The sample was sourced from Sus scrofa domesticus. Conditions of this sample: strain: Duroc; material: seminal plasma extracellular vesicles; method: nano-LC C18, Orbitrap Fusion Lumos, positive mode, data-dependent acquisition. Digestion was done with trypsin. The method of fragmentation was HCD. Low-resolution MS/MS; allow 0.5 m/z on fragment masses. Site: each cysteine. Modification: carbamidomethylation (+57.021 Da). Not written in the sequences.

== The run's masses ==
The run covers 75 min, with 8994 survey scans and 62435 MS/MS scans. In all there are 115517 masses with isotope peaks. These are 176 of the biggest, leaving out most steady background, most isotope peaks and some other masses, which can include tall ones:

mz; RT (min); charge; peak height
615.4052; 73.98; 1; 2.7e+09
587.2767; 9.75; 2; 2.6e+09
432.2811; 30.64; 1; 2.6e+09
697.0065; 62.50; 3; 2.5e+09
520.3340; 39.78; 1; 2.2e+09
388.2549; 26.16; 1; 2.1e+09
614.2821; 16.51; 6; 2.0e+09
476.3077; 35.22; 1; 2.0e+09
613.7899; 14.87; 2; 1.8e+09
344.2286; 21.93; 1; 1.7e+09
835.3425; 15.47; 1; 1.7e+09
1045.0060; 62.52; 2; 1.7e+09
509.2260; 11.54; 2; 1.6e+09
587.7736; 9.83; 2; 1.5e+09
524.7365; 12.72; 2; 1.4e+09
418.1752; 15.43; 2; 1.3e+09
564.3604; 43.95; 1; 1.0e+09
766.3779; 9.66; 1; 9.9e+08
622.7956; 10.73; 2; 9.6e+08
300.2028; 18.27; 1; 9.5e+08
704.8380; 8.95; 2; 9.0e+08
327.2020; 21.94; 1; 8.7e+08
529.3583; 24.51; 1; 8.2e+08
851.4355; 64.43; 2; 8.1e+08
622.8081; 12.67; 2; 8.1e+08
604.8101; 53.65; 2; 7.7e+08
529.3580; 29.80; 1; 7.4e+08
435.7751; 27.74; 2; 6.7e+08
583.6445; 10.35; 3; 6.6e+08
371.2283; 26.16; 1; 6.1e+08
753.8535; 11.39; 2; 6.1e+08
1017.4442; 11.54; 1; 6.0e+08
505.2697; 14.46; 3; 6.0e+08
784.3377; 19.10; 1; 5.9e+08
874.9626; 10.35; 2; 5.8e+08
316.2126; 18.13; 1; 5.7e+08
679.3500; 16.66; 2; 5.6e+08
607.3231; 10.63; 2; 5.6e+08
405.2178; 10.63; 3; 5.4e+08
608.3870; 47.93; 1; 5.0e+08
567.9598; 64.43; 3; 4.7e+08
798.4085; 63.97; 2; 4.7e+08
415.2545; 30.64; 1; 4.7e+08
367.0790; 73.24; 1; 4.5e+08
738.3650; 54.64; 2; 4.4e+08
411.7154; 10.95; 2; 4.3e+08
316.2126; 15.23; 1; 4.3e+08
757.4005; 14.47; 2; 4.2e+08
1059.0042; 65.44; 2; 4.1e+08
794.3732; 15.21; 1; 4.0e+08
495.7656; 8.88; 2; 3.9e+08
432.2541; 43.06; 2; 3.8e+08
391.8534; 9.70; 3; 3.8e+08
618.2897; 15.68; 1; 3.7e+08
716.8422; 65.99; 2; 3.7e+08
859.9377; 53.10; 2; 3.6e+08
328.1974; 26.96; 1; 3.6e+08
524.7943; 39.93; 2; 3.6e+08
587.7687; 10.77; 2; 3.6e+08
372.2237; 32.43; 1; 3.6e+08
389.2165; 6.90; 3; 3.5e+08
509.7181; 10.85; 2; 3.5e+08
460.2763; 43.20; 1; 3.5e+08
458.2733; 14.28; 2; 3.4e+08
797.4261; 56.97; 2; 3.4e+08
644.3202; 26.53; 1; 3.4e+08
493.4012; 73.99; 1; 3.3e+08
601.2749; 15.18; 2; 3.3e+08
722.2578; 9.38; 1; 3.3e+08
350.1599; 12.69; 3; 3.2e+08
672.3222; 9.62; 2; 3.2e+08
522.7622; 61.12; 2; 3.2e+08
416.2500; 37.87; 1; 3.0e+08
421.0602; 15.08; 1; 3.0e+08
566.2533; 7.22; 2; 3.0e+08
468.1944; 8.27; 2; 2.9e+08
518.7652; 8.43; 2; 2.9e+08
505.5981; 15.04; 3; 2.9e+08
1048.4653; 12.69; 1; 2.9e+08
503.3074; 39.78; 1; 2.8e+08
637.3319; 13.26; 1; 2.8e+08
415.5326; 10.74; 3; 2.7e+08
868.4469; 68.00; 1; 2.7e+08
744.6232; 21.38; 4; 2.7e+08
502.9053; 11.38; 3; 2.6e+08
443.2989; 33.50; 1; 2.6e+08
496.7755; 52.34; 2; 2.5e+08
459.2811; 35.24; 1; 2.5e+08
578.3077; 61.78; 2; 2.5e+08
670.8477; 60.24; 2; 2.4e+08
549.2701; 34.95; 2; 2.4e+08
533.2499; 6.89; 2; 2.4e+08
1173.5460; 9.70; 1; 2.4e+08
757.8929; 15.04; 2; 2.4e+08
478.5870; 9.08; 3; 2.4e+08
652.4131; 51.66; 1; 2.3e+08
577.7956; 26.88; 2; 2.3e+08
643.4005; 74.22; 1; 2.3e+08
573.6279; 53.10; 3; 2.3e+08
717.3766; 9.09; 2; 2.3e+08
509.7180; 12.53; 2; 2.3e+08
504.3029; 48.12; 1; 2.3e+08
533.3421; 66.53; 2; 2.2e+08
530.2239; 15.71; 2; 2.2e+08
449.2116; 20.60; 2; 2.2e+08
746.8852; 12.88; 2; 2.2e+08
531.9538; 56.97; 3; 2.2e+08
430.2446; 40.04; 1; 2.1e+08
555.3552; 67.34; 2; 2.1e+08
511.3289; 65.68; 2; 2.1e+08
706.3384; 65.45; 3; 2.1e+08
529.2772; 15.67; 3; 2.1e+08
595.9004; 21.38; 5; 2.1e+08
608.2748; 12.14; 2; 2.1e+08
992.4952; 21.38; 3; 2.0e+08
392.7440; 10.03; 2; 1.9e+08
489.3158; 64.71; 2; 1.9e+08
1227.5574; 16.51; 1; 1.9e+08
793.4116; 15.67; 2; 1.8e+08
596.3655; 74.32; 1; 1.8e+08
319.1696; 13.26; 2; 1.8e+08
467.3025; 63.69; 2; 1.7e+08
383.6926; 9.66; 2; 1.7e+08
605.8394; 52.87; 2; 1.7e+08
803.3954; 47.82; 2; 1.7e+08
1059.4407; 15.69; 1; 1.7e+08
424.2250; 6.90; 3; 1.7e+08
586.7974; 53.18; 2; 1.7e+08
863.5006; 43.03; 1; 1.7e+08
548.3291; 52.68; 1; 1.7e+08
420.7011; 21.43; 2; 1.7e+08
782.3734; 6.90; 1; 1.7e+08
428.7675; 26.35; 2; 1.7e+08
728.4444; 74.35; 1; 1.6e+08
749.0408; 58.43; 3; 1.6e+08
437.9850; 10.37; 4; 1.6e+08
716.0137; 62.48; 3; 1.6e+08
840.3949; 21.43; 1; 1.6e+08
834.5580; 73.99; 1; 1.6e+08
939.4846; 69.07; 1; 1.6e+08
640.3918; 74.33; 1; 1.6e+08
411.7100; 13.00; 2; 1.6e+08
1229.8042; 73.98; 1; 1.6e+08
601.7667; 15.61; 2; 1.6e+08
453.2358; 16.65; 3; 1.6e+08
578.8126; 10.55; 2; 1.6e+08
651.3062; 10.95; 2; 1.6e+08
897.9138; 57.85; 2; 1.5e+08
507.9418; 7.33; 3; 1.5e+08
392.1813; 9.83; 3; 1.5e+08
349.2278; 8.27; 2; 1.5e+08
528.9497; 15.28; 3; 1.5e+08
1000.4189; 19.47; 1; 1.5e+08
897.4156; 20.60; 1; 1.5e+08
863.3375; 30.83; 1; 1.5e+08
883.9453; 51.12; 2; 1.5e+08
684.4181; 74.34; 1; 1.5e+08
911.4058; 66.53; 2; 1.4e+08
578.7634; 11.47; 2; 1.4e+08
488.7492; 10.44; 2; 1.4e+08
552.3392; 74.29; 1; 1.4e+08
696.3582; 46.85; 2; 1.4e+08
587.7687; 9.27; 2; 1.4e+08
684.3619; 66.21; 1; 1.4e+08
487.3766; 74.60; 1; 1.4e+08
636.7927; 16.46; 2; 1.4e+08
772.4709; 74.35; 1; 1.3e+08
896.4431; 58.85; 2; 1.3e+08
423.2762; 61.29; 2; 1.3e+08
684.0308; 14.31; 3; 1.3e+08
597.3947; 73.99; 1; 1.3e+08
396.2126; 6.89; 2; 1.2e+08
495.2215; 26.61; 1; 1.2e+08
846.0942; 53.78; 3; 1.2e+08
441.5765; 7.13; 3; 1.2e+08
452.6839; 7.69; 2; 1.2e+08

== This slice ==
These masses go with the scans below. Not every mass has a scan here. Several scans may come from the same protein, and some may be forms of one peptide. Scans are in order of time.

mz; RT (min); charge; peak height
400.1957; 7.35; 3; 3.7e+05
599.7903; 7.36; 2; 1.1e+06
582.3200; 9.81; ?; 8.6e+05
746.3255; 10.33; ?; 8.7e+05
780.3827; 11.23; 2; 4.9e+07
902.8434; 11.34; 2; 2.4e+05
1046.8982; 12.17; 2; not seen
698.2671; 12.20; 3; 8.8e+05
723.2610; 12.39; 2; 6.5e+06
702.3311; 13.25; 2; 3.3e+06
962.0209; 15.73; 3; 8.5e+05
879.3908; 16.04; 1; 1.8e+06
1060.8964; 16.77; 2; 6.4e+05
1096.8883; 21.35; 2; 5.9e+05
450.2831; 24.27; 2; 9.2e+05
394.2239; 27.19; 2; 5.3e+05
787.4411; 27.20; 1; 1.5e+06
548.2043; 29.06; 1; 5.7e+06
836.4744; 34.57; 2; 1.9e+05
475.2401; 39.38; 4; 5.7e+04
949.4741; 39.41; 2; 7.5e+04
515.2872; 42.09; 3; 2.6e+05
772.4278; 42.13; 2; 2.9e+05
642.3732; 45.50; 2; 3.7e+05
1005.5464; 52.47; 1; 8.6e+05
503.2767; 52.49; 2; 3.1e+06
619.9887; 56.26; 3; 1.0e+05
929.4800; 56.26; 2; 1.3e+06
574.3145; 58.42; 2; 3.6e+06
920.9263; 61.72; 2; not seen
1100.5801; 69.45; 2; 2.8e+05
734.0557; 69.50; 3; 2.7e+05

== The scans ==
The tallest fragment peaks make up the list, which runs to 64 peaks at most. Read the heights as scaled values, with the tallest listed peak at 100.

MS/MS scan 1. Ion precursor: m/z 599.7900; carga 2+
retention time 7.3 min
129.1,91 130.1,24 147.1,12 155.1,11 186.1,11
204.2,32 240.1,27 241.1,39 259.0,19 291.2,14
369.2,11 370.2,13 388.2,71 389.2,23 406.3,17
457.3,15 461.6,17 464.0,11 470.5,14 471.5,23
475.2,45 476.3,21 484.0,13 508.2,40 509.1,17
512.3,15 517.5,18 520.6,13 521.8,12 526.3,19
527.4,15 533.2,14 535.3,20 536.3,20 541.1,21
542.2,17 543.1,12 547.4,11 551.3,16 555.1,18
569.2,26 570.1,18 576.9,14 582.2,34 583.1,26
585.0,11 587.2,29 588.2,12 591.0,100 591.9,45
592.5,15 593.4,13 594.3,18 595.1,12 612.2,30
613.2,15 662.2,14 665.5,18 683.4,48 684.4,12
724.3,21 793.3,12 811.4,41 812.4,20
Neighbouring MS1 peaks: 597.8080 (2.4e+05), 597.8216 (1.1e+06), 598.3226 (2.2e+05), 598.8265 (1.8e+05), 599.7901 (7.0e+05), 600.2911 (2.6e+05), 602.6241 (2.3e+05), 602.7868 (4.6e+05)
What each peak is:
precursor-H2O++: 591.0
y1-H2O: 129.1
y4 or b3: 388.2
y7: 683.4
y5: 475.2
y8: 811.4
b2-H2O: 241.1
y2: 204.2
y6: 612.2
b5: 587.2
b5-H2O: 569.2
b6: 724.3
y8 isotope: 812.4
y10++: 535.3
b2: 259.0
y8++ or b7++: 406.3
y6 isotope: 613.2
y3: 291.2
b3-H2O or y4-H2O: 370.2
b5 isotope: 588.2
b7-H2O or y8-H2O: 793.3
y1: 147.1
y7 isotope: 684.4
y2-H2O: 186.1
Rank 1: [+42.0106]-SEEKAHSPSGK [99%]
Protein: threonine--tRNA ligase (TARS1, A0A8D1X1G7)

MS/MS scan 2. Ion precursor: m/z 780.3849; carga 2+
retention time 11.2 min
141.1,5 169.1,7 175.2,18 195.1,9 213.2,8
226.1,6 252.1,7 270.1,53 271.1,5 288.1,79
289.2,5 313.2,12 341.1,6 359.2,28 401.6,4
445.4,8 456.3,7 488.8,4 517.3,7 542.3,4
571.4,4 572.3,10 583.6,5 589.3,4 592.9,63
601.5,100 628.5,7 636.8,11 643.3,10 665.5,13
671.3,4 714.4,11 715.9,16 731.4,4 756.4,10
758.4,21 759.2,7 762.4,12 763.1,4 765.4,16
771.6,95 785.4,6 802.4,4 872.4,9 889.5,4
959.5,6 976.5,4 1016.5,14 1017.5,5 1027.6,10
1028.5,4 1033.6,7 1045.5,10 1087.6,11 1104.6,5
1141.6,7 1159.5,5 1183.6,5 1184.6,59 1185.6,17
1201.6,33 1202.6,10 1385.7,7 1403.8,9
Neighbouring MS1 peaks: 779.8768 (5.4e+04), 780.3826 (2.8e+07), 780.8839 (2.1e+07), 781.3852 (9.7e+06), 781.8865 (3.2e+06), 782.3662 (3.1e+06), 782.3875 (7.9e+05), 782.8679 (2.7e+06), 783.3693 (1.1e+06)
What each peak is:
y13++: 601.5
precursor-H2O++: 771.6
b3: 288.1
y13-NH3: 1184.6
b3-H2O: 270.1
y13: 1201.6
b4: 359.2
b9: 758.4
y1: 175.2
y13-NH3 isotope: 1185.6
y16++: 715.9
y11-NH3: 1016.5
y15++: 665.5
y2-H2O: 313.2
y14++: 636.8
y12-NH3 or a14: 1087.6
y7-NH3: 714.4
y5-NH3: 572.3
y13 isotope: 1202.6
y6-NH3 or a8: 643.3
y9-NH3 or a11: 872.4
b2-H2O: 213.2
y11++: 517.3
b9 isotope: 759.2
b5: 456.3
y11: 1033.6
b16: 1385.7
y10-NH3: 959.5
b4-H2O: 341.1
y8-NH3: 785.4
y13-H2O: 1183.6
y11-NH3 isotope: 1017.5
y12: 1104.6
y5-H2O: 571.4
y7: 731.4
y8: 802.4
y10: 976.5
y9: 889.5
y10++: 488.8
y5: 589.3
b8: 671.3
b13: 1028.5
Rank 1: [+42.0106]-STGAPAGSSAAAGSNRR [99%]
Protein: Vesicle associated membrane protein 3 (VAMP3, A0A287BEC7)

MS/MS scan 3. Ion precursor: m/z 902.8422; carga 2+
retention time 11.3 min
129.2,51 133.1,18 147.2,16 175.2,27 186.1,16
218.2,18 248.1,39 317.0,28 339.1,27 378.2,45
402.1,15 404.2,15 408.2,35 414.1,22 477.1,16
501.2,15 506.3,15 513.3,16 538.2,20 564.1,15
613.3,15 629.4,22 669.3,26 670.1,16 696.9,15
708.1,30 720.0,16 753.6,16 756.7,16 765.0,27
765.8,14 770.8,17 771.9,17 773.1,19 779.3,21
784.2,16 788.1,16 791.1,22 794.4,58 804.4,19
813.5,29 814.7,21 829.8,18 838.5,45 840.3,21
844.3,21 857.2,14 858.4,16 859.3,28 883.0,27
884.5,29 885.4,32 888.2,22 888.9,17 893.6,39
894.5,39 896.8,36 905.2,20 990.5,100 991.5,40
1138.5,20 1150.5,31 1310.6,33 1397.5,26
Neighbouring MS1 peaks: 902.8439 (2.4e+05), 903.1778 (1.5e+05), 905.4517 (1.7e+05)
What each peak is:
y9: 990.5
y7: 794.4
y1-H2O: 129.2
y3: 378.2
y9 isotope: 991.5
b2: 248.1
b3: 408.2
y11: 1310.6
y10: 1150.5
y14++: 859.3
y12: 1397.5
y13++: 779.3
y2: 218.2
b14++: 829.8
b4-H2O: 477.1
y1: 147.2
y4: 506.3
Rank 1: SCCSCCPVGCAKCAK [99%]
Protein: a variant or close relative of Metallothionein-2A (MT2A, P79379)

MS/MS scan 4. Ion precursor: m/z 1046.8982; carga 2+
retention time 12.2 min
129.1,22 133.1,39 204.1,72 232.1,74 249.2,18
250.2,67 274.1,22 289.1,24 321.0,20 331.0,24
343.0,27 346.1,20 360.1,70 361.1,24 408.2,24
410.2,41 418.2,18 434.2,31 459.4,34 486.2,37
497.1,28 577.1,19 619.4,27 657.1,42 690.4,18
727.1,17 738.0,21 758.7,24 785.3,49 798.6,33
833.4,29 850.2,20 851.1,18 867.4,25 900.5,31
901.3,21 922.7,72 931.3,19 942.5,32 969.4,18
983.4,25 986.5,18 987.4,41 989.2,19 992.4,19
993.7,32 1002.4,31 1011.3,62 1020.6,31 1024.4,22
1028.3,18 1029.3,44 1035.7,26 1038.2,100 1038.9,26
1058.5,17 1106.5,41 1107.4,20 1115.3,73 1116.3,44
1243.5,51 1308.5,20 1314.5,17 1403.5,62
What each peak is:
precursor-H2O++: 1038.2
b2: 232.1
y10: 1115.3
a2: 204.1
b3: 360.1
y2: 250.2
y12: 1403.5
y11: 1243.5
y6: 785.3
y10 isotope: 1116.3
y3: 410.2
y8: 987.4
b10: 1106.5
a1: 133.1
y7: 900.5
b17++: 1002.4
b7-NH3: 833.4
y4: 497.1
b3-NH3: 343.0
y15++: 867.4
b3 isotope: 361.1
y7 isotope: 901.3
b10 isotope: 1107.4
b12: 1308.5
b5: 577.1
y8-H2O: 969.4
b6: 690.4
y9: 1058.5
Rank 1: CAQGCICKGASDKCSCCA [99%]
Protein: Metallothionein-2A (MT2A, P79379) (or a close relative)

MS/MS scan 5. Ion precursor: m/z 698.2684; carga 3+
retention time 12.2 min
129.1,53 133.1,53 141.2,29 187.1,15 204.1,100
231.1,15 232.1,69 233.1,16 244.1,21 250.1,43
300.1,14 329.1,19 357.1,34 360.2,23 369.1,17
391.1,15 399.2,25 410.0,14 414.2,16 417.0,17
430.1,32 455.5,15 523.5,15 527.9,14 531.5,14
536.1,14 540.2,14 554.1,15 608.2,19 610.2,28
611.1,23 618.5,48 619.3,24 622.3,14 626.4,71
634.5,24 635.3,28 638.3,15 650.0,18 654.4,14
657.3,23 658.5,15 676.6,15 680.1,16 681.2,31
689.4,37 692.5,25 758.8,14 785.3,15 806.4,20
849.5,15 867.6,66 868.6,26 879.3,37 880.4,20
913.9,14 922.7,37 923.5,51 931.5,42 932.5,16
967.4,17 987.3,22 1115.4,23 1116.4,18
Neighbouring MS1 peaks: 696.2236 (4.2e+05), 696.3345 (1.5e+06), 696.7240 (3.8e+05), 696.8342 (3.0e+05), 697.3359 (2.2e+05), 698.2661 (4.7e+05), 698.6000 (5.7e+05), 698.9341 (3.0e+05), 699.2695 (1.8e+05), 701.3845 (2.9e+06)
The same neutral mass as scan 4, in a different charge state and at about the same time. The peaks in common include that scan's b2, b3, y2, y3, y6, y8, y10 and y15++.
What each peak is:
a2: 204.1
b2: 232.1
y15++: 867.6
a1: 133.1
y2: 250.1
y16++: 931.5
b16++: 922.7
b4-H2O: 399.2
precursor-H2O+++: 692.5
y10: 1115.4
b3: 360.2
y5: 657.3
y8: 987.3
y10 isotope: 1116.4
b4: 417.0
y6: 785.3
y3: 410.0
y11++: 622.3
y13++: 758.8
Rank 1: CAQGCICKGASDKCSCCA [99%]
Protein: Metallothionein-2A (MT2A, P79379) (or a close relative)

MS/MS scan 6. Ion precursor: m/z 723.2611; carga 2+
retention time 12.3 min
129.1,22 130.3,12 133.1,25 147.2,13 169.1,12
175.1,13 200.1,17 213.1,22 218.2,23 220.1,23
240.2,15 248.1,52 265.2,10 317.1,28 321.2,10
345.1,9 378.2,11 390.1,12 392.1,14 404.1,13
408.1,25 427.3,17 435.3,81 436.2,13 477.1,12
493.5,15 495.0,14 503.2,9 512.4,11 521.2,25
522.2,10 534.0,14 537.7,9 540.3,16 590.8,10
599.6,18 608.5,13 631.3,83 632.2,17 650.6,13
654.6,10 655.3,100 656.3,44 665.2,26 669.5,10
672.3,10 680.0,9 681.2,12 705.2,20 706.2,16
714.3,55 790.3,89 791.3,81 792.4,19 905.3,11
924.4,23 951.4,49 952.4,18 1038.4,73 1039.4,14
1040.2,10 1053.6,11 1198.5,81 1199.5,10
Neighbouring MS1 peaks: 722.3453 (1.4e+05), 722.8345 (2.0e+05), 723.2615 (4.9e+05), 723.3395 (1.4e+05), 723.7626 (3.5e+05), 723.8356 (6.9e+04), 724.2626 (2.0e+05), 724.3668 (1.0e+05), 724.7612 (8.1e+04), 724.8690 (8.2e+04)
Against scan 3, the neutral mass is about 359.16 Da lighter. The peaks in common include scan 3's b2, b3, y1, y2 and y3. Moved by the same mass: that scan's y7 to 435.3 (y4 here), y9 to 631.3 (y6 here), y10 to 791.3 (y7 here), y11 to 951.4 (y8 here), y12 to 1038.4 (y9 here).
What each peak is:
b5: 655.3
y6: 631.3
y7: 791.3
y4: 435.3
y10: 1198.5
y9: 1038.4
precursor-H2O++: 714.3
b2: 248.1
y8: 951.4
b5 isotope: 656.3
b3: 408.1
y2: 218.2
a2: 220.1
y1-H2O: 129.1
y7 isotope: 792.4
y8 isotope: 952.4
y6 isotope: 632.2
y2-H2O: 200.1
b4: 495.0
y9 isotope: 1039.4
y1: 147.2
y4 isotope: 436.2
b4-H2O: 477.1
b3-H2O: 390.1
y3: 378.2
y10 isotope: 1199.5
y11++: 680.0
Rank 1: SCCSCCPVGCAK [99%]
Protein: Metallothionein-2A (MT2A, P79379) (or a close relative)

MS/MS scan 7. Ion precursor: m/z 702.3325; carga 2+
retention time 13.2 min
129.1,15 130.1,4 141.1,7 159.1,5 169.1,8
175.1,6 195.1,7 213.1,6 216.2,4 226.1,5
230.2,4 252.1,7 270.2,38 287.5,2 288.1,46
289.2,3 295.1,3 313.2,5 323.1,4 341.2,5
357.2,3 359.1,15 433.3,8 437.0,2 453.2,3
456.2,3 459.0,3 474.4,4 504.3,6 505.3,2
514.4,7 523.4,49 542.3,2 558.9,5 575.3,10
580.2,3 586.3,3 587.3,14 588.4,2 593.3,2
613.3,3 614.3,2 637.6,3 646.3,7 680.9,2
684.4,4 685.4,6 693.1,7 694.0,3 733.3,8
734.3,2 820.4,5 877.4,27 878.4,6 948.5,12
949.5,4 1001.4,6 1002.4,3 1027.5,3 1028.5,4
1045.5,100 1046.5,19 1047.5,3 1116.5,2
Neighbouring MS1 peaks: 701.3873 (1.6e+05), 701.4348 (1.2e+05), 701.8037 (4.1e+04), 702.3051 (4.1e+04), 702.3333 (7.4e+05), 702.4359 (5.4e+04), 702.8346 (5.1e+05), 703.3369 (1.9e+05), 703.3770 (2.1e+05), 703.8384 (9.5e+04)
Compared with scan 2, this peptide measures about 156.10 Da lighter. Shared peaks include scan 2's b3, b4, b5 and y1. Moved by the same mass: scan 2's y5 to 433.3 (y4 here), y7 to 575.3 (y6 here), y8 to 646.3 (y7 here), y9 to 733.3 (y8 here), y10 to 820.4 (y9 here).
What each peak is:
y12: 1045.5
y12++: 523.4
b3: 288.1
b3-H2O: 270.2
y10: 877.4
y12 isotope: 1046.5
b4: 359.1
y14++: 587.3
y11: 948.5
y6: 575.3
y8: 733.3
y4: 433.3
y7: 646.3
y1: 175.1
y10 isotope: 878.4
y5: 504.3
b2-H2O: 213.1
y9: 820.4
b4-H2O: 341.2
y11 isotope: 949.5
y12-H2O: 1027.5
y2: 289.2
b5: 456.2
y8 isotope: 734.3
y5 isotope: 505.3
y13: 1116.5
Rank 1: [+42.0106]-STGAPAGSSAAAGSNR [99%]
Protein: Vesicle associated membrane protein 3 (VAMP3, A0A287BEC7)

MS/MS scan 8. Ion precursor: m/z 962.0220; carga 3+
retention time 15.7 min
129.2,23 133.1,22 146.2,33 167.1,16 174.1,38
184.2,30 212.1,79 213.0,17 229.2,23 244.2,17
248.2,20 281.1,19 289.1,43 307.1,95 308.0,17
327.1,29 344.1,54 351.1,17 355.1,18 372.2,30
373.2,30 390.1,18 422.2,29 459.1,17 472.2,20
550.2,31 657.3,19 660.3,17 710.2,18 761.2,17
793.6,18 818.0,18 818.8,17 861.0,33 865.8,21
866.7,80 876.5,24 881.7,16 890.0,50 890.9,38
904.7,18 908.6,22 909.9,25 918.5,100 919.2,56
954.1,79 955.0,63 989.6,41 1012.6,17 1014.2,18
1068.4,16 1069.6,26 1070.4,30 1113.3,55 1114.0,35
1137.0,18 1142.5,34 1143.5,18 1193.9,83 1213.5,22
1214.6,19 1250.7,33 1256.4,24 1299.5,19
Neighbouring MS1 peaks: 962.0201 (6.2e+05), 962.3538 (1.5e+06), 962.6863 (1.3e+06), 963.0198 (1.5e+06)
What each peak is:
y16++: 918.5
y2: 307.1
y17++: 954.1
y20++: 1113.3
y15++: 890.0
b2: 289.1
y18++: 989.6
b1: 174.1
y9: 1142.5
a1: 146.2
y4: 550.2
y3: 422.2
y19++: 1069.6
y10: 1213.5
a4: 472.2
y10 isotope: 1214.6
y24+++: 904.7
y5: 710.2
y9 isotope: 1143.5
y13++: 818.0
b5: 660.3
y8-NH3: 1068.4
Rank 1: [+42.0106]-MDPNCSCAAGGSCTCAGSCKCKDCK [99%]
Protein: Metallothionein-2A (MT2A, P79379)

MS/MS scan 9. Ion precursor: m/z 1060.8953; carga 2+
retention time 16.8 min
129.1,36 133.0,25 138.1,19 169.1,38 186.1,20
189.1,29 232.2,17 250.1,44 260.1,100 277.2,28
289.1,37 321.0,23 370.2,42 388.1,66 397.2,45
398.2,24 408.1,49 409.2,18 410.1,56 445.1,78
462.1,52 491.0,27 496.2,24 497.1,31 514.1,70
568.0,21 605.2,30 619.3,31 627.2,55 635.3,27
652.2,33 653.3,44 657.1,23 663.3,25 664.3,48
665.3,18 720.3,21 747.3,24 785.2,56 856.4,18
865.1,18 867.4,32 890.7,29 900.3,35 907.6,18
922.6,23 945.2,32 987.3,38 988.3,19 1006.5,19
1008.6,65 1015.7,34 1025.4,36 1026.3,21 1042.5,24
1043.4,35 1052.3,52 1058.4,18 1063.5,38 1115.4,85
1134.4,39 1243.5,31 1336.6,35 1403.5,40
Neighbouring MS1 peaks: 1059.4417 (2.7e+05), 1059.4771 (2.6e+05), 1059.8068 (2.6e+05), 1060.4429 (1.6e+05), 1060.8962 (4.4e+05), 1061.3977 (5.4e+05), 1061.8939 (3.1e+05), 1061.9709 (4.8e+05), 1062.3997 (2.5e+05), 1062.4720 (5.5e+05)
Compared with scan 5, this peptide measures about 27.99 Da heavier. The peaks in common include that scan's y2, y3, y5, y6, y8, y10 and y15++. Moved by the same mass: that scan's b2 to 260.1, b3 to 388.1, b4 to 445.1.
What each peak is:
b2: 260.1
y10: 1115.4
b4: 445.1
b3: 388.1
y3: 410.1
y6: 785.2
y2: 250.1
y12: 1403.5
b10: 1134.4
b9: 1063.5
y8: 987.3
b12: 1336.6
y7: 900.3
y15++: 867.4
y4: 497.1
y11: 1243.5
b5: 605.2
b1: 189.1
y16-H2O++: 922.6
y5: 657.1
b10++: 568.0
y8 isotope: 988.3
b8: 1006.5
y9: 1058.4
b15++: 856.4
a2 or y2-H2O: 232.2
Rank 1: [+27.9949]-CAQGCICKGASDKCSCCA [90%]
Protein: Metallothionein-2A (MT2A, P79379) (or a close relative)

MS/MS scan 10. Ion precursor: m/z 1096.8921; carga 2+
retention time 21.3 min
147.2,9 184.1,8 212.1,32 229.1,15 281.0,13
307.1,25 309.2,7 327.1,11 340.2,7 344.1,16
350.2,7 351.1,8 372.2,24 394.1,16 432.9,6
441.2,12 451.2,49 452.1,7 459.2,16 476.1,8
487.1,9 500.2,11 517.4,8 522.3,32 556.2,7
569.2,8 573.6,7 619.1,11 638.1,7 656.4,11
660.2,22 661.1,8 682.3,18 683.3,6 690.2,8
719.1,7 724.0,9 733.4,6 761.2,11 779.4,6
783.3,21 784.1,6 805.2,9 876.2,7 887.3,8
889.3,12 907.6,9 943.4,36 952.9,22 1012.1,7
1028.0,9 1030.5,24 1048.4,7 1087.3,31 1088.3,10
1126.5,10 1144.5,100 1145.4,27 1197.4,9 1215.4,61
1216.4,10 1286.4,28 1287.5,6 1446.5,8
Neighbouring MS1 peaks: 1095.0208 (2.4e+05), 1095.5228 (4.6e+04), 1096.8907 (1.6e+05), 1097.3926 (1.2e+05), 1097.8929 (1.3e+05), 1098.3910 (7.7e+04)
Compared with scan 8, the neutral mass is about 691.27 Da lighter. The peaks in common include scan 8's b5 and y2. Shifted by that mass, divided by the ion's charge: that scan's y9 to 451.2 (y4 here), y10 to 522.3 (y5 here), y19++ to 724.0 (y14++ here).
What each peak is:
y11: 1144.5
y12: 1215.4
y4: 451.2
y8: 943.4
y5: 522.3
y10: 1087.3
y13: 1286.4
y11 isotope: 1145.4
y2: 307.1
y9: 1030.5
y18++: 952.9
b5: 660.2
y7: 783.3
y6: 682.3
y3: 394.1
b7-H2O: 889.3
b4: 500.2
y11-H2O: 1126.5
y12 isotope: 1216.4
y14++: 724.0
y1: 147.2
y12-H2O: 1197.4
y14: 1446.5
b5 isotope: 661.1
y4 isotope: 452.1
y13 isotope: 1287.5
y7 isotope: 784.1
y6 isotope: 683.3
Rank 1: [+42.0106]-MDPNCSCAAGGSCTCAGSCK [99%]
Protein: Metallothionein-2A (MT2A, P79379) (or a close relative)

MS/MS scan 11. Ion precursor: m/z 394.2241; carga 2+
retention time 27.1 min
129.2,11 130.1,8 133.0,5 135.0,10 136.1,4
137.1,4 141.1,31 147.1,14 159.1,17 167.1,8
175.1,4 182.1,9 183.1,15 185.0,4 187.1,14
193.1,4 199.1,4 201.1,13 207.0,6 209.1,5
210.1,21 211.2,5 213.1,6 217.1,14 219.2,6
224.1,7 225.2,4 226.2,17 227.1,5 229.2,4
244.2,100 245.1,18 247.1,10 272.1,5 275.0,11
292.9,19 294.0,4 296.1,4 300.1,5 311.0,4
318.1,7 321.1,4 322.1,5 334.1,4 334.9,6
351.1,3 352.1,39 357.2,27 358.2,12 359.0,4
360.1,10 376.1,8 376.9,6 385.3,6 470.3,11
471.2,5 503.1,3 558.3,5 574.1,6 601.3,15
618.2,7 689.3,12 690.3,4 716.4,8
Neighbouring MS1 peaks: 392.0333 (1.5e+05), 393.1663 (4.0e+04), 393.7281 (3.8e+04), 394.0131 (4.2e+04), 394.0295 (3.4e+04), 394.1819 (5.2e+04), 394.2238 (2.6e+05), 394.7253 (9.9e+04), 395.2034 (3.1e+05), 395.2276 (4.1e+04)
What each peak is:
y2: 244.2
y3: 357.2
y2-H2O: 226.2
a2: 159.1
y5: 601.3
y1: 147.1
b2: 187.1
y4: 470.3
y6: 716.4
b3: 318.1
b3-H2O: 300.1
y4 isotope: 471.2
Rank 1: ADMILPK [99%]
Protein: Cathepsin B (CTSB, A1E295)

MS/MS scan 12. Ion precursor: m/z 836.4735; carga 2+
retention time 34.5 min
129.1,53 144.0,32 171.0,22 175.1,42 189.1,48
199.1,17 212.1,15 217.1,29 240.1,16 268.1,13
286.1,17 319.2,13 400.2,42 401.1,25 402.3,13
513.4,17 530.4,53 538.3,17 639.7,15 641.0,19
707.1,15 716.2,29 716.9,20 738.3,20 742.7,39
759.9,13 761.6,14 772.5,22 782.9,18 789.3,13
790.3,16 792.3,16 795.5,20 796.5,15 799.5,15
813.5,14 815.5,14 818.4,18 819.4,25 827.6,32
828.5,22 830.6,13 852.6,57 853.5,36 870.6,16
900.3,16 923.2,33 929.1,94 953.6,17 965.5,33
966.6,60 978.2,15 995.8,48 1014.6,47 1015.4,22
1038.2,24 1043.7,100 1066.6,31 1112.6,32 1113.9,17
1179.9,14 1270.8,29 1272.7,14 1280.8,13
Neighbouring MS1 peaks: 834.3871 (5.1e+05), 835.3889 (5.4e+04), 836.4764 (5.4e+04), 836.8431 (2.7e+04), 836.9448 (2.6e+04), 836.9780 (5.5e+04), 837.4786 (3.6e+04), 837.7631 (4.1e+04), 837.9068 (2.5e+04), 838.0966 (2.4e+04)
What each peak is:
y8: 852.6
y1: 175.1
y3: 400.2
y8 isotope: 853.5
y9: 965.5
y10: 1112.6
precursor-H2O++: 827.6
y12: 1270.8
y14++: 772.5
y7: 795.5
y6: 738.3
y2-NH3: 286.1
y4: 513.4
b12: 1272.7
Rank 1: KLCGTFLGGPKLPQR [99%]
Protein: Cathepsin B (CTSB, A1E295)

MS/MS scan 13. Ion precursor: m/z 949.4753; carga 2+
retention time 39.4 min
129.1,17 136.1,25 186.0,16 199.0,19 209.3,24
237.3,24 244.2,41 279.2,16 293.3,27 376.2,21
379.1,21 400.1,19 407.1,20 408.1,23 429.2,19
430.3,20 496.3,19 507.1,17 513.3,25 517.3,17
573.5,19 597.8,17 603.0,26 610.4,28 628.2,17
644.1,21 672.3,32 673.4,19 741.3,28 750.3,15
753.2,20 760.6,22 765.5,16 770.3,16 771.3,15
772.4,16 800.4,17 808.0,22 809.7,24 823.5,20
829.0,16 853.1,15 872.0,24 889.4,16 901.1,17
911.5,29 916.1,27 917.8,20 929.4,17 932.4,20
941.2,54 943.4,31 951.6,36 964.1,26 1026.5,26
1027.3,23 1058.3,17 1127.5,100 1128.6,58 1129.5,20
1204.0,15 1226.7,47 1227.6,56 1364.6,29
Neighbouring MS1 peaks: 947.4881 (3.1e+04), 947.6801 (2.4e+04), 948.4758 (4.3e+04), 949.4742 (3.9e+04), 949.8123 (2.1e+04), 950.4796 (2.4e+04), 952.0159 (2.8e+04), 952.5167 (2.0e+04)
What each peak is:
y11: 1127.5
y11 isotope: 1128.6
y12: 1226.7
b3: 244.2
b6: 672.3
b9-H2O: 911.5
y6: 610.4
y7: 741.3
y10 or b10-H2O: 1026.5
imm. Y: 136.1
a4: 379.1
b4: 407.1
b7-H2O: 753.2
y4: 496.3
a5: 507.1
b5-H2O: 517.3
b9: 929.4
Rank 1: SGVYQHVTGDLMGGHAIR [99%]
Protein: Cathepsin B (CTSB, A1E295)

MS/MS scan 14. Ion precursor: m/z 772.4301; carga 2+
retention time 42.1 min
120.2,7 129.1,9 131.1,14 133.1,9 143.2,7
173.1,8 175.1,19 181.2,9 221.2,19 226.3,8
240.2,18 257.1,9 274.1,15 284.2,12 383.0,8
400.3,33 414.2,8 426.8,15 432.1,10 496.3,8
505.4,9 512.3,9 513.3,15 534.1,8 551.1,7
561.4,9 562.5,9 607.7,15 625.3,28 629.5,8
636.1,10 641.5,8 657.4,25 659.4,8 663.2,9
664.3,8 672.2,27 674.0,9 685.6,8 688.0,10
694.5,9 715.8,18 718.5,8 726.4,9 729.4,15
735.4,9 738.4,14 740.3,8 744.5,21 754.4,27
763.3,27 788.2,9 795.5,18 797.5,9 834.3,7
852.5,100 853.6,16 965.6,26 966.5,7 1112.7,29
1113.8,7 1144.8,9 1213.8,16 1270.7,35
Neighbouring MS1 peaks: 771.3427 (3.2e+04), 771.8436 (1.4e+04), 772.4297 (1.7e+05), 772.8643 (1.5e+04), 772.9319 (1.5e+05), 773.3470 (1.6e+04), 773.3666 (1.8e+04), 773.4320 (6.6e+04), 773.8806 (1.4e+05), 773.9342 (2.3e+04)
Compared with scan 12, the neutral mass is about 128.09 Da lighter. Shared peaks include that scan's y3, y4, y6, y7, y8, y9, y10 and y12. Shifted by that mass: scan 12's b12 to 1144.8 (b11 here).
What each peak is:
y8: 852.5
y12: 1270.7
y3: 400.3
y10: 1112.7
precursor-H2O++: 763.3
y9: 965.6
y1: 175.1
y7: 795.5
y8 isotope: 853.6
y11: 1213.8
b2: 274.1
y8++: 426.8
y4: 513.3
y6: 738.4
y12++: 636.1
b4: 432.1
b11: 1144.8
b13++: 685.6
y5: 641.5
b4-H2O: 414.2
y4-NH3: 496.3
y9 isotope: 966.5
imm. F: 120.2
y10 isotope: 1113.8
Rank 1: LCGTFLGGPKLPQR [99%]
Protein: Cathepsin B (CTSB, A1E295)

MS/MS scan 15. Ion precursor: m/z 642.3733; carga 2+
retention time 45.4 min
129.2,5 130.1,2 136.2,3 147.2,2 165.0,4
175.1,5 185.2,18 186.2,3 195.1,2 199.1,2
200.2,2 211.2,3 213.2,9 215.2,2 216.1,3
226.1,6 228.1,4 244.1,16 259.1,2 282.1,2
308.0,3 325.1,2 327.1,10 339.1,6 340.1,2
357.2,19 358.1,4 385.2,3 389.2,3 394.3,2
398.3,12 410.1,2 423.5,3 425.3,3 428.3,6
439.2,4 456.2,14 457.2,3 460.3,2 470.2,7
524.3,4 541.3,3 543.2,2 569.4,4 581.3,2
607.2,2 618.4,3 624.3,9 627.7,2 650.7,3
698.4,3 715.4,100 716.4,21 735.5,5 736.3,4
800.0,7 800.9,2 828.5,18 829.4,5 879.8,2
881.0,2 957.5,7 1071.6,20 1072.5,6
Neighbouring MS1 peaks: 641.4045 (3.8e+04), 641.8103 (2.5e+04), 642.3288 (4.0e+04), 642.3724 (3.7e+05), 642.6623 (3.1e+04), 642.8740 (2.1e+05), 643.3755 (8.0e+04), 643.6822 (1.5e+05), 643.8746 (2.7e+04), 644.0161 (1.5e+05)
What each peak is:
y7: 715.4
y7 isotope: 716.4
y10: 1071.6
a2: 185.2
y8: 828.5
b4: 456.2
b3: 327.1
b2: 213.2
y9: 957.5
a4: 428.3
y10 isotope: 1072.5
y8 isotope: 829.4
y1: 175.1
b7-H2O: 735.5
b4-NH3: 439.2
b5: 569.4
y6: 618.4
a5: 541.3
y3: 389.2
y7-NH3: 698.4
b4 isotope: 457.2
y4: 460.3
b2-H2O: 195.1
Rank 1: VLNELPSAATLR [99%]
Protein: Transmembrane channel-like protein (TMC4, F1RNH1)

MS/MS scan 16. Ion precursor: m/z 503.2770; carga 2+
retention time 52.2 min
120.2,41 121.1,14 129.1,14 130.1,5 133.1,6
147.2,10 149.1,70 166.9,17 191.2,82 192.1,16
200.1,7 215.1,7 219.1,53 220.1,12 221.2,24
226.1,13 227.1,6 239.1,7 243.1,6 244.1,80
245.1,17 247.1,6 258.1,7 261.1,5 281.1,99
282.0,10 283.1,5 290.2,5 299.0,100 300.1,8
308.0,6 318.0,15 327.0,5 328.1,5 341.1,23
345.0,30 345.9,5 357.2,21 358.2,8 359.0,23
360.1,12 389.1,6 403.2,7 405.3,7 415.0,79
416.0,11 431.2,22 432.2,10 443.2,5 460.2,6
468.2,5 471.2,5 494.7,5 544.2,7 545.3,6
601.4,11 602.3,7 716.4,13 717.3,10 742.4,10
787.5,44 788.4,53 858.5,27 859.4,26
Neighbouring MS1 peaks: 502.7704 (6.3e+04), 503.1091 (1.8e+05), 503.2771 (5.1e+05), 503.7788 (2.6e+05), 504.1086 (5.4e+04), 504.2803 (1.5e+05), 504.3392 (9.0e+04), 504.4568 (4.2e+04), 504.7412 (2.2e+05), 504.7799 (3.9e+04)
Against scan 11, the neutral mass is about 218.11 Da heavier. Recurring here: that scan's y1, y2, y3, y5 and y6. Moved by the same mass: that scan's b2 to 405.3 (b4 here).
What each peak is:
a2: 191.2
y2: 244.1
b2: 219.1
y7: 787.5
y8: 858.5
b8: 859.4
y6++: 359.0
y3: 357.2
y1-H2O: 129.1
y6: 716.4
y2-H2O: 226.1
y5: 601.4
y1: 147.2
b4: 405.3
b3: 290.2
Rank 1: FAADMILPK [99%]
Protein: Cathepsin B (CTSB, A1E295)

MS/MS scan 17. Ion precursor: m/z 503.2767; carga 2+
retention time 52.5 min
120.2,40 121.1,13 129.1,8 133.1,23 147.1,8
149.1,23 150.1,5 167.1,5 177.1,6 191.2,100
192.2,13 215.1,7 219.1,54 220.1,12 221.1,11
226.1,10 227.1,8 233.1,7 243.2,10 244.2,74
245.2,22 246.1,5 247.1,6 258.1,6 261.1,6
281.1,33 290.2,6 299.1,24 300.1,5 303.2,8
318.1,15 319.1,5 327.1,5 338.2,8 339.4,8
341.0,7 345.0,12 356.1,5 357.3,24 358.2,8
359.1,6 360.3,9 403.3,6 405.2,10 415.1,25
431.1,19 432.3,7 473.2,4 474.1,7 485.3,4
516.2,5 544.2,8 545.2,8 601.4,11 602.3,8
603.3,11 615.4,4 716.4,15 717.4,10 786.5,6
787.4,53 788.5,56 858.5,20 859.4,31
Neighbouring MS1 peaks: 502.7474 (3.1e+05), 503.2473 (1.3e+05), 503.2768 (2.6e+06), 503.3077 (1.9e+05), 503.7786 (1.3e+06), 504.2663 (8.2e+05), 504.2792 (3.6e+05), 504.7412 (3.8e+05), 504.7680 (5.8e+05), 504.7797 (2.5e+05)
Same precursor as scan 16 and at about the same time. The peaks in common include scan 16's b8, y1, y2, y3, y5, y6, y7 and y8.
What each peak is:
a2: 191.2
y2: 244.2
b2: 219.1
y7: 787.4
b8: 859.4
y3: 357.3
y8: 858.5
y6: 716.4
y5: 601.4
y2-H2O: 226.1
b4: 405.2
y3 isotope: 358.2
y1-H2O: 129.1
y1: 147.1
b3: 290.2
Rank 1: FAADMILPK [99%]
Protein: Cathepsin B (CTSB, A1E295)

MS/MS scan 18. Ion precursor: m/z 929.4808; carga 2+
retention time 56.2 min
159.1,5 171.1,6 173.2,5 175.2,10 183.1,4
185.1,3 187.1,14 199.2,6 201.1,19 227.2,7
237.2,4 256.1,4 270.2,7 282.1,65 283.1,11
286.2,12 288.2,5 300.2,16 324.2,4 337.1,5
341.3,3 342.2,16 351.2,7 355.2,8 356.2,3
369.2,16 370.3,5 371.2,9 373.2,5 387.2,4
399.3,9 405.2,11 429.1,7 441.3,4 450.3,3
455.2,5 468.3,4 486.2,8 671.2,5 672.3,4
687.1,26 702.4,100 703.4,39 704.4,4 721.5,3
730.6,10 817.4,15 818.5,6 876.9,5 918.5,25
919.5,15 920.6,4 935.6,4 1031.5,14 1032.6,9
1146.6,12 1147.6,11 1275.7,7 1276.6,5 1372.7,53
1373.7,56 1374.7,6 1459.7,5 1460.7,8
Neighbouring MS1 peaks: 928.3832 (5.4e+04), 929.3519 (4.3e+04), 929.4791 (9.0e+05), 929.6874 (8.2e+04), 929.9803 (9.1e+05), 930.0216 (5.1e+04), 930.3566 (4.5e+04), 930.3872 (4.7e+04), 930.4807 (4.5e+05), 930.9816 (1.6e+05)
What each peak is:
y6: 702.4
b3-H2O: 282.1
y12 isotope: 1373.7
y12: 1372.7
y6 isotope: 703.4
y12++: 687.1
y8: 918.5
b2: 201.1
b3: 300.2
y8 isotope: 919.5
y7: 817.4
y9: 1031.5
y10: 1146.6
y2-H2O: 286.2
y3: 405.2
y13++: 730.6
y1: 175.2
b4: 399.3
a4: 371.2
y9 isotope: 1032.6
y11: 1275.7
y7 isotope: 818.5
y11 isotope: 1276.6
a2: 173.2
y13: 1459.7
b2-H2O: 183.1
y3-H2O: 387.2
b5-H2O: 468.3
Rank 1: LSVVSPEDLTDPTVTER [99%]
Protein: Mucin 20, cell surface associated (MUC20, A0A8D0UNY5)

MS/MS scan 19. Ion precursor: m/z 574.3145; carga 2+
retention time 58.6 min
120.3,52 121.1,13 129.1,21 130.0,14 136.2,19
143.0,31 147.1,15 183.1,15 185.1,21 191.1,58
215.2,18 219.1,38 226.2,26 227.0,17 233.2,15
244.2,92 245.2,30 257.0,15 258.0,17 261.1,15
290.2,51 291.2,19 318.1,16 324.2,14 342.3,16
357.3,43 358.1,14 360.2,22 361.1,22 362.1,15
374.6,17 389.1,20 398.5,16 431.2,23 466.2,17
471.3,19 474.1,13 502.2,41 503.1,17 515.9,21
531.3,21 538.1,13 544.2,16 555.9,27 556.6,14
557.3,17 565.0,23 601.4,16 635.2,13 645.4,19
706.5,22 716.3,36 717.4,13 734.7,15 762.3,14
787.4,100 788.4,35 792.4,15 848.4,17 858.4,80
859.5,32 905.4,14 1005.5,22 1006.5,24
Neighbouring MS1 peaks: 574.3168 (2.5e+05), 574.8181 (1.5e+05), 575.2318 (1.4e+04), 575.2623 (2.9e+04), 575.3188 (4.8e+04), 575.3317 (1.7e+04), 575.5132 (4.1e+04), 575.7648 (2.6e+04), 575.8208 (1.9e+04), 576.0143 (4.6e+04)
Against scan 16, this peptide measures about 142.07 Da heavier. The peaks in common include scan 16's y1, y2, y3, y5, y6, y7 and y8. Moved by the same mass: that scan's b2 to 361.1 (b4 here).
What each peak is:
y7: 787.4
y2: 244.2
y8: 858.4
b3: 290.2
y3: 357.3
y6: 716.3
y7 isotope: 788.4
y8 isotope: 859.5
b2: 143.0
y2-H2O: 226.2
b4: 361.1
y9: 1005.5
y1-H2O: 129.1
y5: 601.4
y1: 147.1
y3 isotope: 358.1
y6 isotope: 717.4
Rank 1: AAFAADMILPK [99%]
Protein: Cathepsin B (CTSB, A1E295)

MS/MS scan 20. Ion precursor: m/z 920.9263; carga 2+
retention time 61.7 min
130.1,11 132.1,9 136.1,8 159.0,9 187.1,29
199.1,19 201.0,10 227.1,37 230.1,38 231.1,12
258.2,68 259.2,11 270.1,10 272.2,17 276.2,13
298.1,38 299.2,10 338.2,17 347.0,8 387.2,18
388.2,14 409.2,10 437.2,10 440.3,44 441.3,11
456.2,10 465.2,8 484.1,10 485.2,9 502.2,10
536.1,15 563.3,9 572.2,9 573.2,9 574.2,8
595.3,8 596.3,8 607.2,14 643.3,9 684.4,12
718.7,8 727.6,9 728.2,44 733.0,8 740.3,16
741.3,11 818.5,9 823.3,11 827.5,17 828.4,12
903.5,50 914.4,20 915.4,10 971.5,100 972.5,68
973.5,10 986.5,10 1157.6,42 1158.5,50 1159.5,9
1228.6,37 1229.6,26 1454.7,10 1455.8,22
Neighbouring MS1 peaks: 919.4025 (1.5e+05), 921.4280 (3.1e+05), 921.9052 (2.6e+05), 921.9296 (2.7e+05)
What each peak is:
y10: 971.5
b2: 258.2
y10 isotope: 972.5
b11: 1158.5
y4: 440.3
y14++: 728.2
y11: 1157.6
a2: 230.1
y12: 1228.6
y12 isotope: 1229.6
y9: 914.4
b3: 387.2
y2: 272.2
y8: 827.5
y7: 740.3
b6: 684.4
y4 isotope: 441.3
b4: 484.1
a9: 986.5
y9 isotope: 915.4
y14: 1454.7
a4: 456.2
imm. W: 159.0
b11 isotope: 1159.5
b5-NH3: 596.3
b5-H2O: 595.3
Rank 1: AWEPEAWGSSGGWPAPR [99%]
Protein: Transmembrane channel-like protein (TMC4, F1RNH1)

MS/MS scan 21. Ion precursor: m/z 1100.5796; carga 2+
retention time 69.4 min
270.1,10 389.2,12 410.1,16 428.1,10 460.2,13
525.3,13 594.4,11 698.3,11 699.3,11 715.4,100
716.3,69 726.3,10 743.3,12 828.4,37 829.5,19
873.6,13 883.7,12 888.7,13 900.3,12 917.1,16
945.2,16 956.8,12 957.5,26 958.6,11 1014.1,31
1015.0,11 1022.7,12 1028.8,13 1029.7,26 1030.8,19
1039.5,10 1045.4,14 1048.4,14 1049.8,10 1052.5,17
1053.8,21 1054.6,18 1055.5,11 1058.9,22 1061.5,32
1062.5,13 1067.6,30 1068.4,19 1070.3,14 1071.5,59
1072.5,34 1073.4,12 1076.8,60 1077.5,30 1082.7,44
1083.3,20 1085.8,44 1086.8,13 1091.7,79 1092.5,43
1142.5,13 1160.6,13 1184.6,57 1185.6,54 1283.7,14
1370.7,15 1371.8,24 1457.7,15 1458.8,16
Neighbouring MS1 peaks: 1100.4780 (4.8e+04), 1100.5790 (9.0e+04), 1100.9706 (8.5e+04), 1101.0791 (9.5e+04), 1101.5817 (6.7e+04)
Against scan 15, the neutral mass is about 916.41 Da heavier. The peaks in common include that scan's y4, y7, y8, y9 and y10.
What each peak is:
y7: 715.4
precursor-H2O++: 1091.7
y10: 1071.5
y11: 1184.6
y8: 828.4
y10 isotope: 1072.5
y9: 957.5
y8 isotope: 829.5
y14 isotope: 1458.8
y14: 1457.7
y13: 1370.7
y12: 1283.7
b6-H2O: 525.3
y4: 460.2
y3 or b4: 389.2
b8: 743.3
y7-NH3: 698.3
y9 isotope: 958.6
y2-H2O or b3-H2O: 270.1
b5-H2O: 428.1
Rank 1: EASTGPSLSSVLNELPSAATLR [99%]
Protein: Transmembrane channel-like protein (TMC4, F1RNH1)

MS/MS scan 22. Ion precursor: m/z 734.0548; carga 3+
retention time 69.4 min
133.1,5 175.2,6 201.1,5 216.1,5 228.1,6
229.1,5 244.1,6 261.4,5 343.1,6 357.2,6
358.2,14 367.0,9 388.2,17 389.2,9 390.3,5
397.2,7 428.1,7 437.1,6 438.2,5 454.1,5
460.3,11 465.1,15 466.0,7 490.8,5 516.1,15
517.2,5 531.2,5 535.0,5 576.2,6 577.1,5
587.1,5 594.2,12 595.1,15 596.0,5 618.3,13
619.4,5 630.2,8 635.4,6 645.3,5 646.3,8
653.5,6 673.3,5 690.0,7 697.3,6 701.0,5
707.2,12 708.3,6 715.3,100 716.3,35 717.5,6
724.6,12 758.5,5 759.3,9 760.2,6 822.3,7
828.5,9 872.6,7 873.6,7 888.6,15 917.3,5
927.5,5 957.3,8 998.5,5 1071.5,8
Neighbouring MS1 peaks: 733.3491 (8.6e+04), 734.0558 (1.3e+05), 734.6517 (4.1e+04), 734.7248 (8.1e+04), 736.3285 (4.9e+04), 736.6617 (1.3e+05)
Same neutral mass as scan 21, in a different charge state and at about the same time. Recurring here: scan 21's y4, y7, y8 and y10.
What each peak is:
y7: 715.3
y7 isotope: 716.3
y7++: 358.2
y6: 618.3
y4: 460.3
y8: 828.5
b7: 630.2
y10: 1071.5
b5-H2O: 428.1
y7-H2O: 697.3
y1: 175.2
y6 isotope: 619.4
y5: 531.2
b10: 917.3
b2: 201.1
Rank 1: EASTGPSLSSVLNELPSAATLR [99%]
Protein: Transmembrane channel-like protein (TMC4, F1RNH1)

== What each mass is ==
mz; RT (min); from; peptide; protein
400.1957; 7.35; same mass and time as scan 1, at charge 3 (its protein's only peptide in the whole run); [+42.0106]-SEEKAHSPSGK; TARS1 (rests on one peptide)
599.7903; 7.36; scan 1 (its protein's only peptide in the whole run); [+42.0106]-SEEKAHSPSGK; TARS1 (rests on one peptide)
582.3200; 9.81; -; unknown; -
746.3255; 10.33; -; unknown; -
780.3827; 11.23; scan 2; [+42.0106]-STGAPAGSSAAAGSNRR; VAMP3
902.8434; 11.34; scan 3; SCCSCCPVGCAKCAK; a variant or close relative of MT2A
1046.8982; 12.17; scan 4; CAQGCICKGASDKCSCCA; MT2A (or a close relative)
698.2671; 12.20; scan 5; CAQGCICKGASDKCSCCA; MT2A (or a close relative)
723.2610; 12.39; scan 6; SCCSCCPVGCAK; MT2A (or a close relative)
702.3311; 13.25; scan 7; [+42.0106]-STGAPAGSSAAAGSNR; VAMP3
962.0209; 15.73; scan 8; [+42.0106]-MDPNCSCAAGGSCTCAGSCKCKDCK; MT2A
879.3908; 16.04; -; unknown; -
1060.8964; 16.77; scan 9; [+27.9949]-CAQGCICKGASDKCSCCA; MT2A (or a close relative)
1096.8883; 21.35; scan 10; [+42.0106]-MDPNCSCAAGGSCTCAGSCK; MT2A (or a close relative)
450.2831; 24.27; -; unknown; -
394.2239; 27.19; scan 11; ADMILPK; CTSB
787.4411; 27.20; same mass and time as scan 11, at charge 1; ADMILPK; CTSB
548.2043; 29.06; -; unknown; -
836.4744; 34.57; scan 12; KLCGTFLGGPKLPQR; CTSB
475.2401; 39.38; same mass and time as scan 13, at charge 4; SGVYQHVTGDLMGGHAIR; CTSB
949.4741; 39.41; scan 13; SGVYQHVTGDLMGGHAIR; CTSB
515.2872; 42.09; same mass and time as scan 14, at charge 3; LCGTFLGGPKLPQR; CTSB
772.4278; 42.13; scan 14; LCGTFLGGPKLPQR; CTSB
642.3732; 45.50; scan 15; VLNELPSAATLR; TMC4
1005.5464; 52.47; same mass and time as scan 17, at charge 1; FAADMILPK; CTSB
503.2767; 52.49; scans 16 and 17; FAADMILPK; CTSB
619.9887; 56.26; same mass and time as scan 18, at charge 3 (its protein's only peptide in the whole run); LSVVSPEDLTDPTVTER; MUC20 (rests on one peptide)
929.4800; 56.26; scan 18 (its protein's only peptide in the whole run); LSVVSPEDLTDPTVTER; MUC20 (rests on one peptide)
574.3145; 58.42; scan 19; AAFAADMILPK; CTSB
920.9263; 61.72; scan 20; AWEPEAWGSSGGWPAPR; TMC4
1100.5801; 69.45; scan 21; EASTGPSLSSVLNELPSAATLR; TMC4
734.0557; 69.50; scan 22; EASTGPSLSSVLNELPSAATLR; TMC4

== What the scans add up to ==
- Scans 2 and 7: 2 peptides of Vesicle associated membrane protein 3 (VAMP3, A0A287BEC7). These scans cover residues 1-17 of its 216 residues.
- Scans 3, 4, 5, 6, 8, 9 and 10: 5 peptides of Metallothionein-2A (MT2A, P79379) or of its close relatives.
- Scans 11, 12, 13, 14, 16, 17 and 19: 6 peptides of Cathepsin B (CTSB, A1E295). These scans cover residues 57-82 and 264-281 of its 335 residues.
- Scans 15, 20, 21 and 22: 3 peptides of Transmembrane channel-like protein (TMC4, F1RNH1). These scans cover residues 6-44 of its 699 residues.